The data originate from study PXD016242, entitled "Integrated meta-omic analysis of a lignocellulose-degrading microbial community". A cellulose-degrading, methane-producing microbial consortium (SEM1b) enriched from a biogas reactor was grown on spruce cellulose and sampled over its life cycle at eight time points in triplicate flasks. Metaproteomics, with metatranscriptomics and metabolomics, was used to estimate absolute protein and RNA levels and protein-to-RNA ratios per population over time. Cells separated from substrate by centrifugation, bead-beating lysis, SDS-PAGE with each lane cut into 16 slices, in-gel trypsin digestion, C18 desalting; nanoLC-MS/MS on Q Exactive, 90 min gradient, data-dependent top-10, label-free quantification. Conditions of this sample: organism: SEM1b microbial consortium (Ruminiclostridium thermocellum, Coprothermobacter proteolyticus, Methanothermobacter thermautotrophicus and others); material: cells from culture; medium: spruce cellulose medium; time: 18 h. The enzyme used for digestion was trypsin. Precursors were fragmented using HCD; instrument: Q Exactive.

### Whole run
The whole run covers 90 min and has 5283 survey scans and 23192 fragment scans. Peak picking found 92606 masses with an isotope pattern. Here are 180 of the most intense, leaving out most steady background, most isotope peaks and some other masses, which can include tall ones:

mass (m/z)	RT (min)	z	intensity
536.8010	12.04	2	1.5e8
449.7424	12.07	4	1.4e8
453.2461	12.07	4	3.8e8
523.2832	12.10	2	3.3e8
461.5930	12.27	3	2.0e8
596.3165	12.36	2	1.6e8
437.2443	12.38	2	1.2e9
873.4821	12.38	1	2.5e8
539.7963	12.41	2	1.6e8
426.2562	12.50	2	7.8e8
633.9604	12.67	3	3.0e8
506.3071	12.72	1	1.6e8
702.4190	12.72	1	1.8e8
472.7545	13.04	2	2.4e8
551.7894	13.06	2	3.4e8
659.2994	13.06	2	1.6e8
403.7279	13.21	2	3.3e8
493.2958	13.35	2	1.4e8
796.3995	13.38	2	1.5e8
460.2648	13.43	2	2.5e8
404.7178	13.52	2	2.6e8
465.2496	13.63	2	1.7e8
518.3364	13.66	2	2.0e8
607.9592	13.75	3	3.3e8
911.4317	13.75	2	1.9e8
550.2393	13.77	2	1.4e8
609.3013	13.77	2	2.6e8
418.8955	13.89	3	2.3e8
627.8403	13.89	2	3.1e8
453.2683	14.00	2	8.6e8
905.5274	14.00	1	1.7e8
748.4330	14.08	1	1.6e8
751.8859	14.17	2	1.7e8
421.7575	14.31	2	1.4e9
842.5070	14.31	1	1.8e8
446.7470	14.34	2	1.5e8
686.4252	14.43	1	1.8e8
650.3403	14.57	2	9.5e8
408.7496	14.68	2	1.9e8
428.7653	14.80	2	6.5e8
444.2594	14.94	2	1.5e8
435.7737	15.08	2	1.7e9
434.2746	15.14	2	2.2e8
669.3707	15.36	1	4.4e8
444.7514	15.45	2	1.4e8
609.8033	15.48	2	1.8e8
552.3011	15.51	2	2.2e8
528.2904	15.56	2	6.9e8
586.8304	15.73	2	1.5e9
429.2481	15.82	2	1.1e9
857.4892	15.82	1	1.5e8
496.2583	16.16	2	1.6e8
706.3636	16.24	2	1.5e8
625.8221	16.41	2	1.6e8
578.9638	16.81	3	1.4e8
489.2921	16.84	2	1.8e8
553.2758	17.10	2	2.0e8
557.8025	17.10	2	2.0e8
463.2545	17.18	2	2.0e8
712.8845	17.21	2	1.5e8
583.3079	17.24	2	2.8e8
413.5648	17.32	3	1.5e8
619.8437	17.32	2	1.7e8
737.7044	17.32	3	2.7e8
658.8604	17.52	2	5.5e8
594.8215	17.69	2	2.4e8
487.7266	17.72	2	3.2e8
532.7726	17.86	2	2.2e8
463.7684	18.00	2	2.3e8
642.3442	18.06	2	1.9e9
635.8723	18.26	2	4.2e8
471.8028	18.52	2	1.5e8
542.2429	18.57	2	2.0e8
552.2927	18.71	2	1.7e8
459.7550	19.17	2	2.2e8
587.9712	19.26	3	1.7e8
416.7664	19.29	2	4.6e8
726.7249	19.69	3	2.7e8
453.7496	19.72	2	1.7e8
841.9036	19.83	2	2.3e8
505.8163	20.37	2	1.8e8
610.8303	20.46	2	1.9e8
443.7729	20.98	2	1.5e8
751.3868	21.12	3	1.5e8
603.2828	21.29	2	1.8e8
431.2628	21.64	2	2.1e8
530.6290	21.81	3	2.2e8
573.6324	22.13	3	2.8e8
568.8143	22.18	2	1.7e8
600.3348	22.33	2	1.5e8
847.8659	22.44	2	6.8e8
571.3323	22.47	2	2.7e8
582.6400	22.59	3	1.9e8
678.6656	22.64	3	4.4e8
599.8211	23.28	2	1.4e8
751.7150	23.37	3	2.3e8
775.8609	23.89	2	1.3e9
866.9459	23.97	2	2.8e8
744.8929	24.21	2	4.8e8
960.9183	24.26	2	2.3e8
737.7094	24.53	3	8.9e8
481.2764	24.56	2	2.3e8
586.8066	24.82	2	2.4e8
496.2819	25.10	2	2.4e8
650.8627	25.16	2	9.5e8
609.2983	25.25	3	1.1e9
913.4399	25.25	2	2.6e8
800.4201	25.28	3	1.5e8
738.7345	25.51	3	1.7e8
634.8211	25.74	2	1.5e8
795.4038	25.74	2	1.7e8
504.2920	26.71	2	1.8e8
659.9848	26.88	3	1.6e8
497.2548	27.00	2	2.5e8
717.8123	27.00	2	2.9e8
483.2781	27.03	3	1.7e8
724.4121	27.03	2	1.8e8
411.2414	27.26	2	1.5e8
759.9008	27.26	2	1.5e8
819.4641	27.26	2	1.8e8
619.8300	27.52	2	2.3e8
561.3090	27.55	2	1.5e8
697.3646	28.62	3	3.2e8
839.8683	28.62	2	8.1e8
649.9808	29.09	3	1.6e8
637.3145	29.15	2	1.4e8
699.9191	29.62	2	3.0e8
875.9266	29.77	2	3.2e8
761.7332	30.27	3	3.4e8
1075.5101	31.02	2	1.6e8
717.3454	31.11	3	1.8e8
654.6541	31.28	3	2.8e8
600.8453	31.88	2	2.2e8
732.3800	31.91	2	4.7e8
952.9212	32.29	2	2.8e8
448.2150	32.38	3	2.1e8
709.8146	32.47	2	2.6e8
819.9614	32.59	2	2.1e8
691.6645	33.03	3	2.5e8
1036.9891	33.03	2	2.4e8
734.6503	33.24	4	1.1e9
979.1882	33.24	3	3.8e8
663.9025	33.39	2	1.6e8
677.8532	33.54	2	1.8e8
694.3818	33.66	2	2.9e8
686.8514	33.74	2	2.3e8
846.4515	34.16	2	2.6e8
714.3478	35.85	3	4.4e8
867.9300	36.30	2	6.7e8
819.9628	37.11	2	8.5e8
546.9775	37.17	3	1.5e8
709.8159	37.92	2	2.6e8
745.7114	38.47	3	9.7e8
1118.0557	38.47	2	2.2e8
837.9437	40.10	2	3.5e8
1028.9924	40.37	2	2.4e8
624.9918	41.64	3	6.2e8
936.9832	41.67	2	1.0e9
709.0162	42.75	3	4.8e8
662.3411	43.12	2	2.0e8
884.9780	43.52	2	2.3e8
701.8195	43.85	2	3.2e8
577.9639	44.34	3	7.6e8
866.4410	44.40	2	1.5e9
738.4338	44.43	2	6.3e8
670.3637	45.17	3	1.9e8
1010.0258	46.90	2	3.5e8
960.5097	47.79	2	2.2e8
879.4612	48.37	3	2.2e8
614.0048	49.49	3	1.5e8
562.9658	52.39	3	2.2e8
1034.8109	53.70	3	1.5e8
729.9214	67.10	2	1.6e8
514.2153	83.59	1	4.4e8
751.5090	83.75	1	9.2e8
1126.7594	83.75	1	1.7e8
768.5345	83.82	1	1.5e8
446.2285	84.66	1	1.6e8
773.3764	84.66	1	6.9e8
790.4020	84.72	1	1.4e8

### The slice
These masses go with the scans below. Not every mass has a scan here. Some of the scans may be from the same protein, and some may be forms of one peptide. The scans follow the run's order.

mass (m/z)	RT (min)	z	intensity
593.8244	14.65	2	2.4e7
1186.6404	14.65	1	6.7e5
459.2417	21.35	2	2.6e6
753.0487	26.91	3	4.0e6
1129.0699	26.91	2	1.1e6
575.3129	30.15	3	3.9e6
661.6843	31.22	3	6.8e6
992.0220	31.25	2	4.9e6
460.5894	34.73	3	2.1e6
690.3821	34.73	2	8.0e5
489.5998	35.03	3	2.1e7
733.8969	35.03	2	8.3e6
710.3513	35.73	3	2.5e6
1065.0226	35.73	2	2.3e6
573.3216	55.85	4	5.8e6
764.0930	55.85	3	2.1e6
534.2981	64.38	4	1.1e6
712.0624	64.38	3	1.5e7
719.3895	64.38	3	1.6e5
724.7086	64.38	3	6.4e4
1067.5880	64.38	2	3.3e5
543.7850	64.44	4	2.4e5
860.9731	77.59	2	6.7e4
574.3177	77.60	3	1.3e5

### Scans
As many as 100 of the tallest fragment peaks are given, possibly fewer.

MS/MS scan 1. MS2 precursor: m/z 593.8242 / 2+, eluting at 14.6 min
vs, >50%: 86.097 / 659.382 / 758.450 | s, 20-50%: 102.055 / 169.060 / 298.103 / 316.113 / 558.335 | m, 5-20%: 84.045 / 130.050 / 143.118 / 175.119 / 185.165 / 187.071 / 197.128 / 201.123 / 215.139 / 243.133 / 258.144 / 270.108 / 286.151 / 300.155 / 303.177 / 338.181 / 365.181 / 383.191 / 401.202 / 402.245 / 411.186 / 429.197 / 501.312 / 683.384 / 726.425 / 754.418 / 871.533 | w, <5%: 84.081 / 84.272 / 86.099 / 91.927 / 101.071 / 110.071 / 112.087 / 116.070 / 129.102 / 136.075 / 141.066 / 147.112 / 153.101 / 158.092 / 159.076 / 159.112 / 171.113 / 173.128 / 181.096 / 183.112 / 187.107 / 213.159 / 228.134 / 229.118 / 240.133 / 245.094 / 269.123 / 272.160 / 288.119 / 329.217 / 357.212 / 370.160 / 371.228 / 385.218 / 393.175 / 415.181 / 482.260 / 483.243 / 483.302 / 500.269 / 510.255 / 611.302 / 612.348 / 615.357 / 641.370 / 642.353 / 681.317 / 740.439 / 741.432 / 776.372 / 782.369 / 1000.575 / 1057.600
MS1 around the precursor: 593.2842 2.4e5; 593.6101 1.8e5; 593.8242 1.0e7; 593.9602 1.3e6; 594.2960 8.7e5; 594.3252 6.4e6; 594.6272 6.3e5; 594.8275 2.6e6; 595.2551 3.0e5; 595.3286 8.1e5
Fragment assignments: y1 +R 175.119, y2 +Q 303.177, y3 +V 402.245, y4 +V 501.312, y5 +G 558.335, y6 +T 659.382, y7 +V 758.450, y8 +I 871.533, y9 +E 1000.575, y10 +G 1057.600, b2 +EG 187.071, b3 +E 316.113, b4 +I 429.197, y1-NH3 158.092, y2-NH3 286.151, y3-NH3 385.218, y4-H2O 483.302, y6-H2O 641.370, y6-NH3 642.353, y7-H2O 740.439, b2-H2O 169.060, b3-H2O 298.103, b4-H2O 411.186, b5-H2O 510.255, b6-H2O 611.302, a1 102.055, a2 159.076, a3 288.119, a4 401.202, internal-VT-CO 173.128, internal-VT-H2O 183.112, internal-IV-CO 185.165, internal-VT 201.123, internal-IV 213.159, internal-EI-CO 215.139, internal-VQ 228.134, internal-VTG-H2O 240.133, internal-EI 243.133, internal-VTG 258.144, internal-GEI 300.155, internal-VTGV 357.212, internal-IVTG 371.228, Imm-E-H2O 84.045, Imm-L/I 86.097, Imm-Q 101.071, Imm-R-NH3 112.087
Candidate: EGEIVTGVVQR
Match confidence: firm, 99%
From: Transcription termination/antitermination protein NusA (nusA, A3DE47, Acetivibrio thermocellus)

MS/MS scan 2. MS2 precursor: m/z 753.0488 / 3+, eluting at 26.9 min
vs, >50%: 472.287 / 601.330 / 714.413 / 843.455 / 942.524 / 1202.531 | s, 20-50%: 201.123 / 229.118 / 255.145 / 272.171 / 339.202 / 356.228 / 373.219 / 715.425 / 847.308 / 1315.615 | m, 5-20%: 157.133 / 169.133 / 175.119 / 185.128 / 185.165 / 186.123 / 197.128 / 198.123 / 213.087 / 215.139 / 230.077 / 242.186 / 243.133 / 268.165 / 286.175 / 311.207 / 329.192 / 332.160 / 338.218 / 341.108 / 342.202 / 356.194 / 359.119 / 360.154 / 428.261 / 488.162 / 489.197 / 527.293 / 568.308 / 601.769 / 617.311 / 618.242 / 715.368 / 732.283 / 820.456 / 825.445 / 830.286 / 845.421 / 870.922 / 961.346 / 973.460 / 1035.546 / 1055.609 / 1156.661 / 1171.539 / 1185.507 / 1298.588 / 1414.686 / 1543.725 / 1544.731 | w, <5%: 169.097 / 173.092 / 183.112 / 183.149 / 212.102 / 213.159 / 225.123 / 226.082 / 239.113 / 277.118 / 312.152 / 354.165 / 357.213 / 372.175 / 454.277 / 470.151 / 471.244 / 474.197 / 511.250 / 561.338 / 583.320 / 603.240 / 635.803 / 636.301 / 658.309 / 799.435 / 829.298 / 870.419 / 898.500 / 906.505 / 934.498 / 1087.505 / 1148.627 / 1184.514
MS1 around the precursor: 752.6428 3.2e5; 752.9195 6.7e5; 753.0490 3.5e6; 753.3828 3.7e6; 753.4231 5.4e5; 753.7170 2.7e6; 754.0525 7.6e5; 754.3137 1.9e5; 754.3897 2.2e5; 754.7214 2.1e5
Fragment assignments: y1 +R 175.119, y2 +P 272.171, y3 +T 373.219, y4 +V 472.287, y5 +E 601.330, y6 +I 714.413, y7 +E 843.455, y8 +V 942.524, y9 +I 1055.609, y14++ 845.421, b2 +KI 242.186, b3 +N 356.228, b5 +PD 568.308, b8 +FEE 973.460, b9 +N 1087.505, b10 +D 1202.531, b10++ 601.769, b11 +I 1315.615, b11++ 658.309, b12 +V 1414.686, b13 +E 1543.725, y2-NH3 255.145, y3-NH3 356.194, y4-H2O 454.277, y5-H2O 583.320, y7-H2O 825.445, b3-H2O 338.218, b3-NH3 339.202, b10-H2O 1184.514, b10-NH3 1185.507, b11-NH3 1298.588, internal-VT-H2O 183.112, internal-IV-CO 185.165, internal-VT 201.123, internal-NP 212.102, internal-PD 213.087, internal-IV 213.159, internal-EI-CO 215.139, internal-EI-H2O 225.123, internal-DI 229.118, internal-ND 230.077, internal-EI 243.133, internal-FE 277.118, internal-END-H2O 341.108, internal-IVE 342.202, internal-EIE-H2O 354.165, internal-END 359.119, internal-PDF 360.154, internal-EIE 372.175, internal-VEIE 471.244, internal-NPDF 474.197, internal-EEND 488.162, internal-PDFE 489.197, internal-PDFEE 618.242, internal-PDFEEN 732.283, b13 13C 1544.731
Candidate: KINPDFEENDIVEIEVTPR
Match confidence: firm, 99%
From: Transcription termination/antitermination protein NusA (nusA, A3DE47, Acetivibrio thermocellus)

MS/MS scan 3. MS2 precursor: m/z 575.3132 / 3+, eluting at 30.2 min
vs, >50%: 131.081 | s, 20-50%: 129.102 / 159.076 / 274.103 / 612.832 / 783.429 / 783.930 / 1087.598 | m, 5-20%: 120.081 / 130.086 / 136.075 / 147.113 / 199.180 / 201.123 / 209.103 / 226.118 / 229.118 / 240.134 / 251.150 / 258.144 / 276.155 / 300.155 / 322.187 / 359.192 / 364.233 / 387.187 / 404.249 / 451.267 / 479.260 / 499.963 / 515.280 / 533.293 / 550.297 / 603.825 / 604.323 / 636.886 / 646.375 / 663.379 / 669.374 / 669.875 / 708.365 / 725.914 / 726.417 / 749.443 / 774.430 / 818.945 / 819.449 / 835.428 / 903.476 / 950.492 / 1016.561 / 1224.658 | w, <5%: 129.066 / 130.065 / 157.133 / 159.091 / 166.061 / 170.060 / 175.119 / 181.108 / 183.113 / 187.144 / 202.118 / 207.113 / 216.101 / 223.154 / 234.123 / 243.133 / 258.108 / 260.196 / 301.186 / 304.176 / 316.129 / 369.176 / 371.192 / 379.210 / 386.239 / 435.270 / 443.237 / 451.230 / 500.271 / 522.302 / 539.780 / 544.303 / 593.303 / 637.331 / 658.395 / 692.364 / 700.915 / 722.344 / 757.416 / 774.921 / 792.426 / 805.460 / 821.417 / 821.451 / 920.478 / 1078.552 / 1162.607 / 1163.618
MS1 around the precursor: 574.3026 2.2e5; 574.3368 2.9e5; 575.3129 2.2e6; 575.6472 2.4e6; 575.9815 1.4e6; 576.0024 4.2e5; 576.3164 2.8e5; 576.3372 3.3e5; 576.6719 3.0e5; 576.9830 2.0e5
Fragment assignments: y1 +K 147.113, y2 +E 276.155, y3 +K 404.249, y4 +E 533.293, y5 +L 646.375, y6 +Q 774.430, y7 +E 903.476, y8 +L 1016.561, y9 +A 1087.598, y9++ 544.303, y10 +H 1224.658, y10++ 612.832, y11++ +I 669.374, y12++ +L 725.914, y13++ +D 783.429, y14++ +A 818.945, b2 +SA 159.076, b3 +D 274.103, b4 +L 387.187, b5 +I 500.271, b6 +H 637.331, b7 +A 708.365, b8 +L 821.451, b9 +E 950.492, b10 +Q 1078.552, b10++ 539.780, y1-H2O 129.102, y1-NH3 130.086, y2-H2O 258.144, y3-H2O 386.239, y4-H2O 515.280, y6-NH3++ 379.210, y7-H2O++ 443.237, y10-H2O++ 603.825, y10-NH3++ 604.323, y13-NH3++ 774.921, b4-H2O 369.176, a2 131.081, a4 359.192, internal-HA-CO 181.108, internal-DL-CO 201.123, internal-HA 209.103, internal-IH-CO 223.154, internal-DL 229.118, internal-LE 243.133, internal-IH 251.150, internal-EQ 258.108, internal-ADL 300.155, internal-IHA 322.187, internal-LIH 364.233, internal-LEQ 371.192, internal-LIHA 435.270, internal-HALE 451.230, internal-DLIH 479.260, y11++ 13C 669.875, y12++ 13C 726.417, y13++ 13C 783.930, y14++ 13C 819.449
Candidate: SADLIHALEQLEKEK
Match confidence: firm, 99%
From: Transcription termination/antitermination protein NusA (nusA, A3DE47, Acetivibrio thermocellus)

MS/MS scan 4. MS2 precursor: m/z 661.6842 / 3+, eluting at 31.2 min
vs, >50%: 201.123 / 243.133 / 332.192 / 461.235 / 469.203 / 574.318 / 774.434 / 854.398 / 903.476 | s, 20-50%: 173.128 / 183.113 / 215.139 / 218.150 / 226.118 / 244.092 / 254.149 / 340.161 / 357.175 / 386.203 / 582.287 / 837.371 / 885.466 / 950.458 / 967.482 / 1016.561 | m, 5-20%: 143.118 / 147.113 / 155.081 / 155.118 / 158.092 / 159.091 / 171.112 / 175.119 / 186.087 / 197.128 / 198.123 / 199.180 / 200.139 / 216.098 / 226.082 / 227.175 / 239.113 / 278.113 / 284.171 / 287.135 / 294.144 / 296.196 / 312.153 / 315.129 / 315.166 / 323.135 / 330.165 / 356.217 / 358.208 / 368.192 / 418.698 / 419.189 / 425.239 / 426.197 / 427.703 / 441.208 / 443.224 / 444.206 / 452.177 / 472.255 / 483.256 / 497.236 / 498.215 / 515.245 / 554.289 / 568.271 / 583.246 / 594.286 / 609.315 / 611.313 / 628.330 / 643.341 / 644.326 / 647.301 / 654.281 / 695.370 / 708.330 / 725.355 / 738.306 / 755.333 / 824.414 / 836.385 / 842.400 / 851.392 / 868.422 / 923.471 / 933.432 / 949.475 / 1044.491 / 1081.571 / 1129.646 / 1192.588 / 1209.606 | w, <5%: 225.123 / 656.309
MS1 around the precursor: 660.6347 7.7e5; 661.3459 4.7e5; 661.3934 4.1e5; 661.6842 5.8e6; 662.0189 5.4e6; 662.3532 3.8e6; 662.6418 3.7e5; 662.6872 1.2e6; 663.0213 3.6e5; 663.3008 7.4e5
Fragment assignments: y1 +K 147.113, y2 +A 218.150, y3 +N 332.192, y4 +E 461.235, y5 +I 574.318, y7 +IS 774.434, y8 +E 903.476, y9 +L 1016.561, y10 +L 1129.646, b2 +VT 201.123, b4 +AN 386.203, b5 +P 483.256, b6 +Q 611.313, b7 +N 725.355, b8 +E 854.398, b9 +L 967.482, b11 +LE 1209.606, y2-H2O 200.139, y3-NH3 315.166, y4-H2O 443.224, y4-NH3 444.206, y6-H2O 643.341, y6-NH3 644.326, y8-H2O 885.466, b2-H2O 183.113, b3-H2O 254.149, b4-H2O 368.192, b6-NH3 594.286, b7-NH3 708.330, b8-H2O 836.385, b8-NH3 837.371, b9-H2O 949.475, b9-NH3 950.458, b11-NH3 1192.588, a2 173.128, a4 358.208, internal-AN-CO 158.092, internal-AN 186.087, internal-PQ-CO 198.123, internal-LL-CO 199.180, internal-EL-CO 215.139, internal-NE-CO 216.098, internal-EL-H2O 225.123, internal-NE-H2O 226.082, internal-PQ 226.118, internal-LL 227.175, internal-EL 243.133, internal-NE 244.092, internal-TAN 287.135, internal-EIS-H2O 312.153, internal-ENA 315.129, internal-EIS 330.165, internal-NPQ 340.161, internal-ELL 356.217, internal-NEL 357.175, internal-PQNE 469.203, internal-PQNEL 582.287, internal-PQNELL 695.370
Candidate: VTANPQNELLEISIENAK
Match confidence: firm, 99%
From: Transcription termination/antitermination protein NusA (nusA, A3DE47, Acetivibrio thermocellus)

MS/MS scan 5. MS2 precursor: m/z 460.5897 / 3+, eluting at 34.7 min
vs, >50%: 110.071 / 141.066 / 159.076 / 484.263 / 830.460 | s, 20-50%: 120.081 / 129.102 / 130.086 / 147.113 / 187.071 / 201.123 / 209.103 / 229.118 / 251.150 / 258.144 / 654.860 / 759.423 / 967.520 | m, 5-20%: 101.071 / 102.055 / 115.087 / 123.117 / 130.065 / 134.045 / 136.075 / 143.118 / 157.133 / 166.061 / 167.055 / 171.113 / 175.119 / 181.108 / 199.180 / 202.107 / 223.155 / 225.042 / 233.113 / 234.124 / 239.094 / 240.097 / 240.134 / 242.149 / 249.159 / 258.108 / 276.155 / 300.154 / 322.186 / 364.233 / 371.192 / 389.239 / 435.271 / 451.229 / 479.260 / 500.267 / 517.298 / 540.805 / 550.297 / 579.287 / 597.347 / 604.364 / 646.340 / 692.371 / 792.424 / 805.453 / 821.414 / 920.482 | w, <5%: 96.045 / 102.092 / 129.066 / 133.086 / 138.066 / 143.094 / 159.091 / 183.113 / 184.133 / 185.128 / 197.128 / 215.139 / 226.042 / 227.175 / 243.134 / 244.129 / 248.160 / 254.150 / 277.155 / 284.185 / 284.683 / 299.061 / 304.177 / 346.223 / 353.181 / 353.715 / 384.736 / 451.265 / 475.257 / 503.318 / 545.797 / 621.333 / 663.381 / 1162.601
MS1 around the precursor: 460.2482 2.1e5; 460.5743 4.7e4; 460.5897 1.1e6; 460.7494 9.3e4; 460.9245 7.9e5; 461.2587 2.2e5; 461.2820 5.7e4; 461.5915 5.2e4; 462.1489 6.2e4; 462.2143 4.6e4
Fragment assignments: y1 +K 147.113, y2 +E 276.155, y3 +L 389.239, y4 +Q 517.298, y5 +E 646.340, y6 +L 759.423, y7 +A 830.460, y8 +H 967.520, y8++ 484.263, y9++ +I 540.805, y10++ +L 597.347, y11++ +D 654.860, b2 +AD 187.071, b3 +L 300.154, b5 +IH 550.297, b6 +A 621.333, y1-H2O 129.102, y1-NH3 130.086, y2-H2O 258.144, y4-NH3 500.267, y8-H2O++ 475.257, a2 159.076, internal-AL-CO 157.133, internal-HA-CO 181.108, internal-AL 185.128, internal-LI-CO 199.180, internal-DL-CO 201.123, internal-HA 209.103, internal-LE-CO 215.139, internal-IH-CO 223.155, internal-LI 227.175, internal-DL 229.118, internal-EQ-H2O 240.097, internal-QL 242.149, internal-LE 243.134, internal-IH 251.150, internal-EQ 258.108, internal-IHA 322.186, internal-LEQ-H2O 353.181, internal-LIH 364.233, internal-LEQ 371.192, internal-LIHA 435.271, internal-HALE 451.229, internal-DLIH 479.260, Imm-Q 101.071, Imm-E 102.055, Imm-H 110.071
Candidate: ADLIHALEQLEK
Match confidence: firm, 99%
From: Transcription termination/antitermination protein NusA (nusA, A3DE47, Acetivibrio thermocellus)

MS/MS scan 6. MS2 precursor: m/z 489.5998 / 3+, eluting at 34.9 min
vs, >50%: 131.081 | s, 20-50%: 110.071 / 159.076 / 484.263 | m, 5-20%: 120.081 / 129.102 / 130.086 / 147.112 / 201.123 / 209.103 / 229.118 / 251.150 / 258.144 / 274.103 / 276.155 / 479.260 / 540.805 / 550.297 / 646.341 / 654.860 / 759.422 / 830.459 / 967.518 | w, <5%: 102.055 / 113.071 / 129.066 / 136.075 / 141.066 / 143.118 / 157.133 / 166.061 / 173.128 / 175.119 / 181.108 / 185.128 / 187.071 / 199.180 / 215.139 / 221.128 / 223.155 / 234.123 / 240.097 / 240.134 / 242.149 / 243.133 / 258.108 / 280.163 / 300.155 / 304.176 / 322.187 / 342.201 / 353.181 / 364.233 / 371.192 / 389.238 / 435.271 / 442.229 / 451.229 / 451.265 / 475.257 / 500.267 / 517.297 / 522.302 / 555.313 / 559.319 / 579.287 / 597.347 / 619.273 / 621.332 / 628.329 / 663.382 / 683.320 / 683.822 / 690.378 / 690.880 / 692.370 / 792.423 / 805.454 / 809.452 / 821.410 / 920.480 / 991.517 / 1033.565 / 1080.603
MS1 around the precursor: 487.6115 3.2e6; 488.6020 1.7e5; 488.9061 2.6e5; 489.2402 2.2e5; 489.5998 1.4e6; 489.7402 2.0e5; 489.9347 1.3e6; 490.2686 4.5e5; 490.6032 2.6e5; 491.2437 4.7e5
Against scan 5, the neutral mass is about 87.03 Da heavier. Shared peaks include that scan's y5, y6, y7, y8, y8++, y9++, y10++ and y11++. Shifted by that mass: scan 5's b2 to 274.103 (b3 here).
Fragment assignments: y1 +K 147.112, y2 +E 276.155, y3 +L 389.238, y4 +Q 517.297, y5 +E 646.341, y6 +L 759.422, y7 +A 830.459, y8 +H 967.518, y8++ 484.263, y9 +I 1080.603, y9++ 540.805, y10++ +L 597.347, y11++ +D 654.860, y12++ +A 690.378, b2 +SA 159.076, b3 +D 274.103, b5 +LI 500.267, y1-H2O 129.102, y1-NH3 130.086, y2-H2O 258.144, y5-H2O 628.329, y8-H2O++ 475.257, b2-H2O 141.066, a2 131.081, internal-AL-CO 157.133, internal-HA-CO 181.108, internal-AL 185.128, internal-AD 187.071, internal-DL-CO 201.123, internal-HA 209.103, internal-LE-CO 215.139, internal-IH-CO 223.155, internal-DL 229.118, internal-EQ-H2O 240.097, internal-QL 242.149, internal-LE 243.133, internal-IH 251.150, internal-EQ 258.108, internal-ADL 300.155, internal-IHA 322.187, internal-DLI 342.201, internal-LEQ-H2O 353.181, internal-LIH 364.233, internal-LEQ 371.192, internal-LIHA 435.271, internal-ALEQ 442.229, internal-HALE 451.229, internal-DLIH 479.260, Imm-E 102.055, Imm-H 110.071, y12++ 13C 690.880
Candidate: SADLIHALEQLEK
Match confidence: firm, 99%
From: Transcription termination/antitermination protein NusA (nusA, A3DE47, Acetivibrio thermocellus)

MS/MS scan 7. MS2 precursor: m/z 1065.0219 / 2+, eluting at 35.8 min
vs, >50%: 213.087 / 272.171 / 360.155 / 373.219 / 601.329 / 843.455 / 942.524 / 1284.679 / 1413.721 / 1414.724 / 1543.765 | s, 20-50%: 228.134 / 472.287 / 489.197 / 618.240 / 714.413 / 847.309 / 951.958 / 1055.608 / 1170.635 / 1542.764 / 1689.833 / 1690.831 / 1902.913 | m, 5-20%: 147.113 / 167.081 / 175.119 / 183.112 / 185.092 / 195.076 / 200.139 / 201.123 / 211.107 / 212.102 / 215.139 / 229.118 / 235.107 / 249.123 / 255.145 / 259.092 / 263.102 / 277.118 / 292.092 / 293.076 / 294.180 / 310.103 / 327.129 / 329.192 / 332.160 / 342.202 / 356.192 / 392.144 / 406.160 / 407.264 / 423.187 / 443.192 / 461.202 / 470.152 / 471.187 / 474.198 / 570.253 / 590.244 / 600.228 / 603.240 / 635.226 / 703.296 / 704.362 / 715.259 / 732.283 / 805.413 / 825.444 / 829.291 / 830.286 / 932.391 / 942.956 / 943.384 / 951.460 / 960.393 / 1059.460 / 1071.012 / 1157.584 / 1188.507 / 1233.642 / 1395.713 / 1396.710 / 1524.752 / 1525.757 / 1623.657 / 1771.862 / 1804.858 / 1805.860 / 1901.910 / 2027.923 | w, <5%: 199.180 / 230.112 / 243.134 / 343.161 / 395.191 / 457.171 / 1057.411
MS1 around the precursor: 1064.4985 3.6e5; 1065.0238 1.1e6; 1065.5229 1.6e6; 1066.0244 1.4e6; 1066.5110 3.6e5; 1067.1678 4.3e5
Compared with scan 2, the neutral mass is about 128.10 Da lighter. The peaks in common include that scan's y2, y3, y4, y5, y6, y7, y8 and y9. Moved by the same mass: scan 2's b3 to 228.134 (b2 here).
Fragment assignments: y1 +R 175.119, y2 +P 272.171, y3 +T 373.219, y4 +V 472.287, y5 +E 601.329, y6 +I 714.413, y7 +E 843.455, y8 +V 942.524, y9 +I 1055.608, y10 +D 1170.635, y11 +N 1284.679, y12 +E 1413.721, y13 +E 1542.764, y14 +F 1689.833, y15 +D 1804.858, y16 +P 1901.910, y16++ 951.460, b2 +IN 228.134, y2-NH3 255.145, y3-NH3 356.192, y7-H2O 825.444, y12-H2O 1395.713, y13-H2O 1524.752, b2-NH3 211.107, b4-NH3 423.187, b5-NH3 570.253, b9-NH3 1057.411, a2 200.139, internal-VT-H2O 183.112, internal-PD-CO 185.092, internal-VT 201.123, internal-NP 212.102, internal-PD 213.087, internal-EI-CO 215.139, internal-DI 229.118, internal-DF-CO 235.107, internal-EI 243.134, internal-FE-CO 249.123, internal-EE 259.092, internal-DF 263.102, internal-FE 277.118, internal-NPD 327.129, internal-IVE 342.202, internal-NDI 343.161, internal-PDF 360.155, internal-DFE 392.144, internal-FEE 406.160, internal-NPDF 474.198, internal-PDFE 489.197, internal-PDFEE 618.240, internal-PDFEEN 732.283, y16++ 13C 951.958, y12-H2O 13C 1396.710, y12 13C 1414.724, y13-H2O 13C 1525.757, y13 13C 1543.765, y14 13C 1690.831, y15 13C 1805.860, y16 13C 1902.913
Candidate: INPDFEENDIVEIEVTPR
Match confidence: firm, 99%
From: Transcription termination/antitermination protein NusA (nusA, A3DE47, Acetivibrio thermocellus)

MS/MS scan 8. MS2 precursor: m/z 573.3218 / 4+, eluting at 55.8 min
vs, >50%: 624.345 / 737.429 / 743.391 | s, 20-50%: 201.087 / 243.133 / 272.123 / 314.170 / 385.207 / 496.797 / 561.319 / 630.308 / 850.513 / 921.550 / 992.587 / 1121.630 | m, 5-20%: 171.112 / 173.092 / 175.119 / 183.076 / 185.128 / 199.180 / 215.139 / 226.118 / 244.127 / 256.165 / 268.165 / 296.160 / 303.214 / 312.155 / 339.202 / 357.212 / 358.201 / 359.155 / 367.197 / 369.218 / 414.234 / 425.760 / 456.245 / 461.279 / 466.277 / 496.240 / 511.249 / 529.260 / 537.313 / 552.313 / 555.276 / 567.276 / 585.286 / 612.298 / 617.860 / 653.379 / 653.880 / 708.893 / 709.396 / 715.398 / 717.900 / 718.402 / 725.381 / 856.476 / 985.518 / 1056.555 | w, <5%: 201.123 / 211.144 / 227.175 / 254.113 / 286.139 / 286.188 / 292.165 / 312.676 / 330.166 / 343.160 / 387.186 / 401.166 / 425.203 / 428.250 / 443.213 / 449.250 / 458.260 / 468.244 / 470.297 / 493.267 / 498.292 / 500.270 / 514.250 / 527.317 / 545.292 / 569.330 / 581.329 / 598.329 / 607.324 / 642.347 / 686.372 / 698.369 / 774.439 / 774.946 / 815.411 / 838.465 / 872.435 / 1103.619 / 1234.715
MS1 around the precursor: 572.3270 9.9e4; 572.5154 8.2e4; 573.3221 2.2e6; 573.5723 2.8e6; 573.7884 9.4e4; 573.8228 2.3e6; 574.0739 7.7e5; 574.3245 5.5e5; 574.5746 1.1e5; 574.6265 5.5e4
Fragment assignments: y1 +R 175.119, y2 +K 303.214, y3 +Y 466.277, y4 +A 537.313, y5 +S 624.345, y5++ 312.676, y6 +I 737.429, y6++ 369.218, y7 +L 850.513, y7++ 425.760, y8 +A 921.550, y8++ 461.279, y9 +A 992.587, y9++ 496.797, y10 +E 1121.630, y10++ 561.319, y11 +I 1234.715, y11++ 617.860, y12++ +A 653.379, y13++ +E 717.900, y14++ +I 774.439, b2 +GI 171.112, b3 +D 286.139, b4 +K 414.234, b5 +D 529.260, b6 +T 630.308, b7 +L 743.391, b8 +I 856.476, b9 +E 985.518, b9++ 493.267, b10 +A 1056.555, y2-NH3 286.188, y3-NH3 449.250, y5-NH3 607.324, y10-H2O 1103.619, y10-H2O++ 552.313, y13-H2O++ 708.893, b5-H2O 511.249, b6-H2O 612.298, b7-H2O 725.381, b8-H2O 838.465, a7 715.398, internal-EA-CO 173.092, internal-EA-H2O 183.076, internal-AI 185.128, internal-LI-CO 199.180, internal-EA 201.087, internal-IS 201.123, internal-TL 215.139, internal-LI 227.175, internal-IE 243.133, internal-DK 244.127, internal-EAA-H2O 254.113, internal-AAL 256.165, internal-EAA 272.123, internal-YK 292.165, internal-IEA-H2O 296.160, internal-DTL-H2O 312.155, internal-IEA 314.170, internal-DTL 330.166, internal-IDK 357.212, internal-DKD 359.155, internal-AIEA 385.207, internal-EAIE 443.213, internal-KDTL 458.260, y12++ 13C 653.880, y13-H2O++ 13C 709.396, y13++ 13C 718.402, y14++ 13C 774.946
Candidate: GIDKDTLIEAIEAALISAYKR
Match confidence: firm, 99%
From: Transcription termination/antitermination protein NusA (nusA, A3DE47, Acetivibrio thermocellus)

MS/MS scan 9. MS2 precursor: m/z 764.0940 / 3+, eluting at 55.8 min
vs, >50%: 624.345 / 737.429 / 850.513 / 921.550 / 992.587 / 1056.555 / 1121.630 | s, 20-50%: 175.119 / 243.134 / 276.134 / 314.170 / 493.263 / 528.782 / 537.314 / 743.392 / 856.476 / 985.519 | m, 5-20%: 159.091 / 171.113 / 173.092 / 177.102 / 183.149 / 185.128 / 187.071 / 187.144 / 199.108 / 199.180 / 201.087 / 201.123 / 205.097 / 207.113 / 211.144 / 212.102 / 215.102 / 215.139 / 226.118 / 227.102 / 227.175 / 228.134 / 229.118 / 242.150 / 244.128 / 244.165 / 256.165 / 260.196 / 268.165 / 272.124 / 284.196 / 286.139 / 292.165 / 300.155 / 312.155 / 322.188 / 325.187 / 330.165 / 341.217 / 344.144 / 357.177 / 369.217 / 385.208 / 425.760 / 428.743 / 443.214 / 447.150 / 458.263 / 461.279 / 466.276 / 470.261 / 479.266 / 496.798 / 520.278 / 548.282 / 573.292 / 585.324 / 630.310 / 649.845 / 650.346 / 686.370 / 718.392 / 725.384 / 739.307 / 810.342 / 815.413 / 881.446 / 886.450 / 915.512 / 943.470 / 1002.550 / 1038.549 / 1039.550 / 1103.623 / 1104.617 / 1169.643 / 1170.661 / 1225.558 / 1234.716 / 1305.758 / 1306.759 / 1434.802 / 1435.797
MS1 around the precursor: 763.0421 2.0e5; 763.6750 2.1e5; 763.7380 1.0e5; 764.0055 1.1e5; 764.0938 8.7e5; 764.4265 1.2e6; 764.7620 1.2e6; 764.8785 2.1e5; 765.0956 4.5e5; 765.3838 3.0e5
Same neutral mass as scan 8, at another charge and at about the same time. The peaks in common include that scan's y7, y7++, y8, y8++, y9, y9++, y10 and y11.
Fragment assignments: y1 +R 175.119, y3 +YK 466.276, y4 +A 537.314, y5 +S 624.345, y6 +I 737.429, y6++ 369.217, y7 +L 850.513, y7++ 425.760, y8 +A 921.550, y8++ 461.279, y9 +A 992.587, y9++ 496.798, y10 +E 1121.630, y11 +I 1234.716, y12 +A 1305.758, y13 +E 1434.802, b2 +GI 171.113, b3 +D 286.139, b6 +KDT 630.310, b7 +L 743.392, b8 +I 856.476, b8++ 428.743, b9 +E 985.519, b9++ 493.263, b10 +A 1056.555, b10++ 528.782, b11 +I 1169.643, b11++ 585.324, b12++ +E 649.845, y10-H2O 1103.623, b4-NH3++ 199.108, b7-H2O 725.384, b10-H2O 1038.549, internal-EA-CO 173.092, internal-AI 185.128, internal-TL-CO 187.144, internal-LI-CO 199.180, internal-EA 201.087, internal-IS 201.123, internal-TL 215.139, internal-LI 227.175, internal-ID 229.118, internal-IE 243.134, internal-DK 244.128, internal-AAL 256.165, internal-EAA 272.124, internal-YK 292.165, internal-DTL-H2O 312.155, internal-IEA 314.170, internal-DTL 330.165, internal-AIEA 385.208, internal-EAIE 443.214, internal-KDTL 458.263, b12++ 13C 650.346, b10-H2O 13C 1039.550, y10-H2O 13C 1104.617, y12 13C 1306.759, y13 13C 1435.797
Candidate: GIDKDTLIEAIEAALISAYKR
Match confidence: firm, 99%
From: Transcription termination/antitermination protein NusA (nusA, A3DE47, Acetivibrio thermocellus)
Probable second peptide in the scan: ADIGLIGLAVM(+15.99)GENLAMNMESK, 3+, precursor 765.05. Ions: b2 187.071, b3 300.155, b4 357.177, b5 470.261, y6 739.307, y7 810.342

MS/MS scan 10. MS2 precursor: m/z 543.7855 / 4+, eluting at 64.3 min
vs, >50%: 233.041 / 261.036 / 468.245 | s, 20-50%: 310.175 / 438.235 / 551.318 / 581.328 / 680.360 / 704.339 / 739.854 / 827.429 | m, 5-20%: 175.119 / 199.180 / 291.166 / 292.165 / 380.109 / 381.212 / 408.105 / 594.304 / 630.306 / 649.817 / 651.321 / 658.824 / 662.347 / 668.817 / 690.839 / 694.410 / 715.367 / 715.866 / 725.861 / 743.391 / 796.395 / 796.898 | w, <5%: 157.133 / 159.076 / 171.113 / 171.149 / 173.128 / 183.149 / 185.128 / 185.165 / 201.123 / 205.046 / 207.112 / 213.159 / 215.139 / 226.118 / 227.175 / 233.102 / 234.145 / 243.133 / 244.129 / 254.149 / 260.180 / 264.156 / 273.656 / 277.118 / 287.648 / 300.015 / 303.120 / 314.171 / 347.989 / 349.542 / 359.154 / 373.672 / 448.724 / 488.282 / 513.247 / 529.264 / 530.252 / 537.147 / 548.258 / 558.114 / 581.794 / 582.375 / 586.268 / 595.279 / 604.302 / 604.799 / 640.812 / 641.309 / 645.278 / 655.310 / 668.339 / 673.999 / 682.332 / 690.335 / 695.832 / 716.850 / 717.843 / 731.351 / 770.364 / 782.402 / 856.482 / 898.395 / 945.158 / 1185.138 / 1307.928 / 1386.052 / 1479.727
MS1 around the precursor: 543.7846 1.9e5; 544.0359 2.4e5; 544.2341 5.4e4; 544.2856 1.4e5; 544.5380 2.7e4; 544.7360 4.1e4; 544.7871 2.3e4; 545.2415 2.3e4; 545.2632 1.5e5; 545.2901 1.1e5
Relative to scan 8, this peptide measures about 118.15 Da lighter. The peaks in common include scan 8's b2, b5, b6, b7 and b8. Shifted by that mass, divided by the ion's charge: that scan's y13++ to 658.824 (y12++ here), y14++ to 715.367 (y13++ here).
Fragment assignments: y2 +YK 310.175, y3 +A 381.212, y4 +S 468.245, y5 +I 581.328, y5++ 291.166, y6 +L 694.410, y12++ 658.824, y13++ +I 715.367, b2 +GI 171.113, b5 +DKD 529.264, b6 +T 630.306, b7 +L 743.391, b8 +I 856.482, b11++ +E(+37.96)AI 604.302, b12++ +E 668.817, b13++ +A 704.339, b14++ +A 739.854, b15++ +L 796.395, y2-H2O 292.165, y12-H2O++ 649.817, b13-NH3++ 695.832, b14-NH3++ 731.351, internal-AIE 314.171, internal-DKD 359.154, y13++ 13C 715.866, b15++ 13C 796.898
Candidate: GIDKDTLIEAIEAALISAYK with a potassium ion in place of a proton (+37.956 Da); the site is not settled
Match confidence: good, 90%
From: Transcription termination/antitermination protein NusA (nusA, A3DE47, Acetivibrio thermocellus)

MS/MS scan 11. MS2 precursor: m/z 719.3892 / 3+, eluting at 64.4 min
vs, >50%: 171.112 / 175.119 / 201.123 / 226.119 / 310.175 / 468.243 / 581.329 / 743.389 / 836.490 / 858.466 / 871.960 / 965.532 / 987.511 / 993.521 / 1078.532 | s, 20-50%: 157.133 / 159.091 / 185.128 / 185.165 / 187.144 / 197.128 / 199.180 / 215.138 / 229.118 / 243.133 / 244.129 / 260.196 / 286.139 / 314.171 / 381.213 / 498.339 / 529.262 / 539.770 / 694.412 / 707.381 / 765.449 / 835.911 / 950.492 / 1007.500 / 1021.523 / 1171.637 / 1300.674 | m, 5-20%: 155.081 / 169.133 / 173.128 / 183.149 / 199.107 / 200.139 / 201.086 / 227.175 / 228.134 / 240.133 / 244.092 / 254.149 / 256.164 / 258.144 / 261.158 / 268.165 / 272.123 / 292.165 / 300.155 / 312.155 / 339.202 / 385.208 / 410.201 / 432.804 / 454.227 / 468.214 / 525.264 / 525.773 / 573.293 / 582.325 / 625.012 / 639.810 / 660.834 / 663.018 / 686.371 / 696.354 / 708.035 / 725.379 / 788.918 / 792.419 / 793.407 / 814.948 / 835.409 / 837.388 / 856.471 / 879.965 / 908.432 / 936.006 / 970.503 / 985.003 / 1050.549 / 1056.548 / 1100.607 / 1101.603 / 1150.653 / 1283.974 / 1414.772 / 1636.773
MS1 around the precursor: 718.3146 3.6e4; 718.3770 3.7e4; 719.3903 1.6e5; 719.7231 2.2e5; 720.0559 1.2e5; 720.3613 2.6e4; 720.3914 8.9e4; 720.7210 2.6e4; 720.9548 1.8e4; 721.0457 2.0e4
Against scan 10, this peptide measures about 15.97 Da lighter. The peaks in common include that scan's b5, b7, b8, y2, y3, y4, y5 and y6. Shifted by that mass, divided by the ion's charge: that scan's b12++ to 660.834, b13++ to 696.354, y13++ to 707.381.
Fragment assignments: y2 +YK 310.175, y3 +A 381.213, y4 +S 468.243, y5 +I 581.329, y6 +L 694.412, y7 +A 765.449, y8 +A 836.490, y9 +E(+21.98) 987.511, y10 +I 1100.607, y11 +A 1171.637, y12 +E 1300.674, y13++ +I 707.381, y16++ +DTL 871.960, y17++ +K 936.006, y18++ +D 993.521, b2 +GI 171.112, b3 +D 286.139, b5 +KD 529.262, b7 +TL 743.389, b8 +I 856.471, b10 +EA 1056.548, b12++ +IE(+21.98) 660.834, b13++ +A 696.354, y2-H2O 292.165, y18-NH3++ 985.003, b4-NH3++ 199.107, b7-H2O 725.379, b17-NH3++ 879.965, a3 258.144, internal-AAL 256.164, internal-IEA 314.171, y10 13C 1101.603
Candidate: GIDKDTLIEAIEAALISAYK plus a sodium ion in place of a proton (+21.982 Da), site not determined
Match confidence: good, 90%
From: Transcription termination/antitermination protein NusA (nusA, A3DE47, Acetivibrio thermocellus)

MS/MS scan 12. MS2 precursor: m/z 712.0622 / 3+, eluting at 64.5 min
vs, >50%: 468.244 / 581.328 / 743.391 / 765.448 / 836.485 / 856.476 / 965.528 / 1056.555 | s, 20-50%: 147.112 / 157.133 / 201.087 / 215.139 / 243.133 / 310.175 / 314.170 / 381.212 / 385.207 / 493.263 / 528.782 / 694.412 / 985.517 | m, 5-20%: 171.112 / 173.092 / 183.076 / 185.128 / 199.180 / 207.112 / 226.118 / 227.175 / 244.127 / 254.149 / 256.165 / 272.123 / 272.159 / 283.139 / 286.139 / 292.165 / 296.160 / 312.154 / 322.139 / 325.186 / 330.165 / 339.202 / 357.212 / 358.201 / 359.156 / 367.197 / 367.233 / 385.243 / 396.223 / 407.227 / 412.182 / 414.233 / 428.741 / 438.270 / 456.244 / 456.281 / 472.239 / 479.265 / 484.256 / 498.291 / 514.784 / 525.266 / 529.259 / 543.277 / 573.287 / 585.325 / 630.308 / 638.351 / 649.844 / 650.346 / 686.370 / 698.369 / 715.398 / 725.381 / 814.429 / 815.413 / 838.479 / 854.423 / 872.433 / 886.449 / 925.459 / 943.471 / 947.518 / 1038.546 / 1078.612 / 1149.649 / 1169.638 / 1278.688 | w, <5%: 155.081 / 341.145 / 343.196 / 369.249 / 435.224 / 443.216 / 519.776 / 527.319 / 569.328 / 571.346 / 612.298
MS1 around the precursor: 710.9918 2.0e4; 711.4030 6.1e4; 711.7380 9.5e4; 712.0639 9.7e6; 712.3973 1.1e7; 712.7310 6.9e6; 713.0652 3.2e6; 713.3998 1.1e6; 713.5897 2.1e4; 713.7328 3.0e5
Compared with scan 11, the neutral mass is about 21.98 Da lighter. Recurring here: scan 11's b10, y2, y3, y4, y5, y6, y7 and y8. Moved by the same mass, divided by the ion's charge: scan 11's b12++ to 649.844, y9 to 965.528, y10 to 1078.612, y11 to 1149.649, y12 to 1278.688.
Fragment assignments: y1 +K 147.112, y2 +Y 310.175, y3 +A 381.212, y4 +S 468.244, y5 +I 581.328, y6 +L 694.412, y7 +A 765.448, y8 +A 836.485, y9 +E 965.528, y10 +I 1078.612, y11 +A 1149.649, y12 +E 1278.688, b2 +GI 171.112, b3 +D 286.139, b4 +K 414.233, b5 +D 529.259, b6 +T 630.308, b7 +L 743.391, b8 +I 856.476, b8++ 428.741, b9 +E 985.517, b9++ 493.263, b10 +A 1056.555, b10++ 528.782, b11 +I 1169.638, b11++ 585.325, b12++ +E 649.844, y2-H2O 292.165, y9-H2O 947.518, b4-H2O 396.223, b6-H2O 612.298, b7-H2O 725.381, b9-H2O++ 484.256, b10-H2O 1038.546, b10-H2O++ 519.776, a7 715.398, internal-AI-CO 157.133, internal-EA-CO 173.092, internal-EA-H2O 183.076, internal-AI 185.128, internal-LI-CO 199.180, internal-EA 201.087, internal-TL 215.139, internal-LI 227.175, internal-IE 243.133, internal-DK 244.127, internal-ISA-H2O 254.149, internal-AAL 256.165, internal-EAA 272.123, internal-ISA 272.159, internal-IEA-H2O 296.160, internal-DTL-H2O 312.154, internal-IEA 314.170, internal-SAY 322.139, internal-DTL 330.165, internal-IDK 357.212, internal-DKD 359.156, internal-AALI 369.249, internal-AIEA 385.207, internal-ALIS 385.243, internal-ISAY 435.224, internal-IDKD 472.239, b12++ 13C 650.346
Candidate: GIDKDTLIEAIEAALISAYK
Match confidence: firm, 99%
From: Transcription termination/antitermination protein NusA (nusA, A3DE47, Acetivibrio thermocellus)

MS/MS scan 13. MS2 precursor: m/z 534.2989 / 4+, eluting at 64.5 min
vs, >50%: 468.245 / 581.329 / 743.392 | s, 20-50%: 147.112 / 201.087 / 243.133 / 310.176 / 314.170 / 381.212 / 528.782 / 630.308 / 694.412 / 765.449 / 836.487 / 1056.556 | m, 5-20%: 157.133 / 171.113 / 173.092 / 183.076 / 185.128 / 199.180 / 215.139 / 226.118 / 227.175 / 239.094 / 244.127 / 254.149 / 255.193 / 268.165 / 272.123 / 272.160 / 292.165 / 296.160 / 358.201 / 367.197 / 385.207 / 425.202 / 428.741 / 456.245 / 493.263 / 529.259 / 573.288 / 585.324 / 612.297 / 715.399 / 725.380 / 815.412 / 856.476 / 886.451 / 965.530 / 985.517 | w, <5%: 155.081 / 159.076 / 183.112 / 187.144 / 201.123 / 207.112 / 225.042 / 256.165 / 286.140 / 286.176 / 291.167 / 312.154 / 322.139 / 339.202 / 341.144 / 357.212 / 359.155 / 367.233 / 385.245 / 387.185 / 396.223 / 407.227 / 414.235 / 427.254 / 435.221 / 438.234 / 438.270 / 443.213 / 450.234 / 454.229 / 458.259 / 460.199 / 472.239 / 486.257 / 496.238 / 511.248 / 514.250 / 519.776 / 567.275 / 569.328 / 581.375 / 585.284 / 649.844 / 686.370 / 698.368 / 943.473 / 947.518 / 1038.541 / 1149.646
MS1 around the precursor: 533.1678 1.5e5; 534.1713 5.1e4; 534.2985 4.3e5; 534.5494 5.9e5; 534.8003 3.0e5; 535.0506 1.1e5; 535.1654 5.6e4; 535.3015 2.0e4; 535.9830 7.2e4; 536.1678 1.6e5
The same neutral mass as scan 12, in a different charge state and at about the same time. Shared peaks include scan 12's y3, y4, y5, y6, y7, y8, y9 and y11.
Fragment assignments: y1 +K 147.112, y2 +Y 310.176, y3 +A 381.212, y4 +S 468.245, y5 +I 581.329, y5++ 291.167, y6 +L 694.412, y7 +A 765.449, y8 +A 836.487, y9 +E 965.530, y11 +AI 1149.646, b2 +GI 171.113, b3 +D 286.140, b4 +K 414.235, b5 +D 529.259, b6 +T 630.308, b7 +L 743.392, b8 +I 856.476, b8++ 428.741, b9 +E 985.517, b9++ 493.263, b10 +A 1056.556, b10++ 528.782, b11++ +I 585.324, b12++ +E 649.844, y2-H2O 292.165, y4-H2O 450.234, y9-H2O 947.518, b4-H2O 396.223, b5-H2O 511.248, b6-H2O 612.297, b7-H2O 725.380, b10-H2O 1038.541, b10-H2O++ 519.776, a7 715.399, internal-AI-CO 157.133, internal-SA 159.076, internal-EA-CO 173.092, internal-EA-H2O 183.076, internal-IS-H2O 183.112, internal-AI 185.128, internal-TL-CO 187.144, internal-LI-CO 199.180, internal-EA 201.087, internal-IS 201.123, internal-TL 215.139, internal-LI 227.175, internal-IE 243.133, internal-DK 244.127, internal-ISA-H2O 254.149, internal-AAL 256.165, internal-EAA 272.123, internal-ISA 272.160, internal-IEA-H2O 296.160, internal-IEA 314.170, internal-SAY 322.139, internal-IDK 357.212, internal-DKD 359.155, internal-AIEA 385.207, internal-ALIS 385.245, internal-LIEA 427.254, internal-ISAY 435.221, internal-EAIE 443.213, internal-KDTL 458.259, internal-IDKD 472.239
Candidate: GIDKDTLIEAIEAALISAYK
Match confidence: firm, 99%
From: Transcription termination/antitermination protein NusA (nusA, A3DE47, Acetivibrio thermocellus)

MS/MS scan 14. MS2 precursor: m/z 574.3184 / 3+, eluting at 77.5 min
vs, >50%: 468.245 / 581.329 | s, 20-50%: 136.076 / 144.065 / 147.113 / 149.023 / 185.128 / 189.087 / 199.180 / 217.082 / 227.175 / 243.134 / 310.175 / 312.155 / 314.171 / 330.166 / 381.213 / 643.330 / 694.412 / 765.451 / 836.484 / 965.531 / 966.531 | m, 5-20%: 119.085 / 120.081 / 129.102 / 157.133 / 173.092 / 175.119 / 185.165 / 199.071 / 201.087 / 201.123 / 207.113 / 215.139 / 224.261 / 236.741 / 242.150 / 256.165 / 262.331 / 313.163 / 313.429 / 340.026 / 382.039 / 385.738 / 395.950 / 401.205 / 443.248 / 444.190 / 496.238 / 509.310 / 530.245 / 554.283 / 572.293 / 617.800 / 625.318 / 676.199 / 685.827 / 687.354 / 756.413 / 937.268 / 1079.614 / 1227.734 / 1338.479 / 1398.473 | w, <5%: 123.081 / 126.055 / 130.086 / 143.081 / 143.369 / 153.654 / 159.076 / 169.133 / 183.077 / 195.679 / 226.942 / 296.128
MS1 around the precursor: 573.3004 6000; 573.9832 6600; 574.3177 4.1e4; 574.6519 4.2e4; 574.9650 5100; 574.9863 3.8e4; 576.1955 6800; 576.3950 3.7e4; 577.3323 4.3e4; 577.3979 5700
Relative to scan 12, this peptide measures about 413.23 Da lighter. The peaks in common include scan 12's y2, y3, y4, y5, y6, y7, y8 and y9. Moved by the same mass: scan 12's b6 to 217.082 (b2 here), b7 to 330.166 (b3 here), b8 to 443.248 (b4 here), b9 to 572.293 (b5 here), b10 to 643.330 (b6 here).
Fragment assignments: y1 +K 147.113, y2 +Y 310.175, y3 +A 381.213, y4 +S 468.245, y5 +I 581.329, y6 +L 694.412, y7 +A 765.451, y8 +A 836.484, y9 +E 965.531, b2 +DT 217.082, b3 +L 330.166, b4 +I 443.248, b5 +E 572.293, b6 +A 643.330, b7 +I 756.413, y1-H2O 129.102, y1-NH3 130.086, b2-H2O 199.071, b3-H2O 312.155, b5-H2O 554.283, b6-H2O 625.318, a2 189.087, internal-AA 143.081, internal-AI-CO 157.133, internal-SA 159.076, internal-EA-CO 173.092, internal-EA-H2O 183.077, internal-AI 185.128, internal-LI-CO 199.180, internal-EA 201.087, internal-IS 201.123, internal-TL 215.139, internal-LI 227.175, internal-IE 243.134, internal-AAL 256.165, internal-IEA 314.171, Imm-Y 136.076, y9 13C 966.531
Candidate: DTLIEAIEAALISAYK
Match confidence: firm, 99%
From: Transcription termination/antitermination protein NusA (nusA, A3DE47, Acetivibrio thermocellus)

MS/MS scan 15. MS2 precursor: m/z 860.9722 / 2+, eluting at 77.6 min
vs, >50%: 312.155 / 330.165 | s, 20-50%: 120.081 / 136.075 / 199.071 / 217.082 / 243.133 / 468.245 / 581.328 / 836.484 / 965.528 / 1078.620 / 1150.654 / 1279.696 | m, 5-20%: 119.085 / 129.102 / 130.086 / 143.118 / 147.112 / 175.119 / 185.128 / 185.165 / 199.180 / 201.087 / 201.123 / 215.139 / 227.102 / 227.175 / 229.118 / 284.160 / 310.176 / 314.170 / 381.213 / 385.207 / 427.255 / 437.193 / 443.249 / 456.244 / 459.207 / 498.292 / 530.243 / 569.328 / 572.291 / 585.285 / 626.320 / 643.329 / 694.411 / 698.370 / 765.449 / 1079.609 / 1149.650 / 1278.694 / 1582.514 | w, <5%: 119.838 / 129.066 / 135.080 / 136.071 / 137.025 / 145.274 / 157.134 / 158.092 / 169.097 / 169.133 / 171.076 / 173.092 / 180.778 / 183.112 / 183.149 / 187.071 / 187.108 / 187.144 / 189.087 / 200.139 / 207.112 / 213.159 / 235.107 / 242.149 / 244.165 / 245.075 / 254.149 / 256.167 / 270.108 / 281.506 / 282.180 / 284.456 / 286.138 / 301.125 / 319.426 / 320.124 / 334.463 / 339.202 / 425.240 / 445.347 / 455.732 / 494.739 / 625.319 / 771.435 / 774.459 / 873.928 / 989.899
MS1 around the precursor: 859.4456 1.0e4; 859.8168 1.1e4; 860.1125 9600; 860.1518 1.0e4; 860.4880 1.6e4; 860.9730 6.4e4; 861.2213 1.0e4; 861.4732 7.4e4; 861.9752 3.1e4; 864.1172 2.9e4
Same neutral mass as scan 14, in a different charge state and at about the same time. Shared peaks include that scan's y2, y3, y4, y5, y6, y7, y8 and y9.
Fragment assignments: y1 +K 147.112, y2 +Y 310.176, y3 +A 381.213, y4 +S 468.245, y5 +I 581.328, y6 +L 694.411, y7 +A 765.449, y8 +A 836.484, y9 +E 965.528, y10 +I 1078.620, y11 +A 1149.650, y12 +E 1278.694, b2 +DT 217.082, b3 +L 330.165, b4 +I 443.249, b5 +E 572.291, b6 +A 643.329, y1-H2O 129.102, y1-NH3 130.086, b2-H2O 199.071, b3-H2O 312.155, b4-H2O 425.240, b6-H2O 625.319, a2 189.087, internal-AI-CO 157.134, internal-EA-CO 173.092, internal-IS-H2O 183.112, internal-AI 185.128, internal-TL-CO 187.144, internal-LI-CO 199.180, internal-EA 201.087, internal-IS 201.123, internal-AY-CO 207.112, internal-TL 215.139, internal-LI 227.175, internal-AY 235.107, internal-IE 243.133, internal-AAL 256.167, internal-IEA 314.170, internal-AIEA 385.207, internal-LIEA 427.255, Imm-Y 136.075, y11 13C 1150.654, y12 13C 1279.696
Candidate: DTLIEAIEAALISAYK
Match confidence: firm, 99%
From: Transcription termination/antitermination protein NusA (nusA, A3DE47, Acetivibrio thermocellus)

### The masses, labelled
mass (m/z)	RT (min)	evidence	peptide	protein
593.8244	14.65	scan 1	EGEIVTGVVQR	nusA
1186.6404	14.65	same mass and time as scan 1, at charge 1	EGEIVTGVVQR	nusA
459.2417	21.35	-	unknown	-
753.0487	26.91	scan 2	KINPDFEENDIVEIEVTPR	nusA
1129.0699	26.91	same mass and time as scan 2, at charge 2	KINPDFEENDIVEIEVTPR	nusA
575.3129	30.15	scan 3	SADLIHALEQLEKEK	nusA
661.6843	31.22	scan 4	VTANPQNELLEISIENAK	nusA
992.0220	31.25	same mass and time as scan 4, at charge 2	VTANPQNELLEISIENAK	nusA
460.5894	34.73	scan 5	ADLIHALEQLEK	nusA
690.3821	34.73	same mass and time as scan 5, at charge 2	ADLIHALEQLEK	nusA
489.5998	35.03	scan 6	SADLIHALEQLEK	nusA
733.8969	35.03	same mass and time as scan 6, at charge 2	SADLIHALEQLEK	nusA
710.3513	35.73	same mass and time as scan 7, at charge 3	INPDFEENDIVEIEVTPR	nusA
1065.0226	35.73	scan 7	INPDFEENDIVEIEVTPR	nusA
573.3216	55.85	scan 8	GIDKDTLIEAIEAALISAYKR	nusA
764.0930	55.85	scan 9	GIDKDTLIEAIEAALISAYKR	nusA
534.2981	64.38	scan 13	GIDKDTLIEAIEAALISAYK	nusA
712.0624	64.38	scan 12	GIDKDTLIEAIEAALISAYK	nusA
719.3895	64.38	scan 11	GIDKDTLIEAIEAALISAYK and a sodium ion in place of a proton (+21.982 Da), position not fixed by the fragments	nusA
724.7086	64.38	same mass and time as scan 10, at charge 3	GIDKDTLIEAIEAALISAYK with a potassium ion in place of a proton (+37.956 Da) (unlocalised)	nusA
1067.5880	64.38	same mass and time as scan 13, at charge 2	GIDKDTLIEAIEAALISAYK	nusA
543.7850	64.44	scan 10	GIDKDTLIEAIEAALISAYK plus a potassium ion in place of a proton (+37.956 Da), site not determined	nusA
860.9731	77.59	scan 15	DTLIEAIEAALISAYK	nusA
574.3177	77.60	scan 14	DTLIEAIEAALISAYK	nusA

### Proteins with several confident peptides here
- Scans 1, 2, 3, 4, 5, 6, 7, 8, 9, 10, 11, 12, 13, 14 and 15: 10 peptides of Transcription termination/antitermination protein NusA (nusA, A3DE47, Acetivibrio thermocellus). These scans cover residues 2-37, 64-100 and 134-144 of its 404 residues.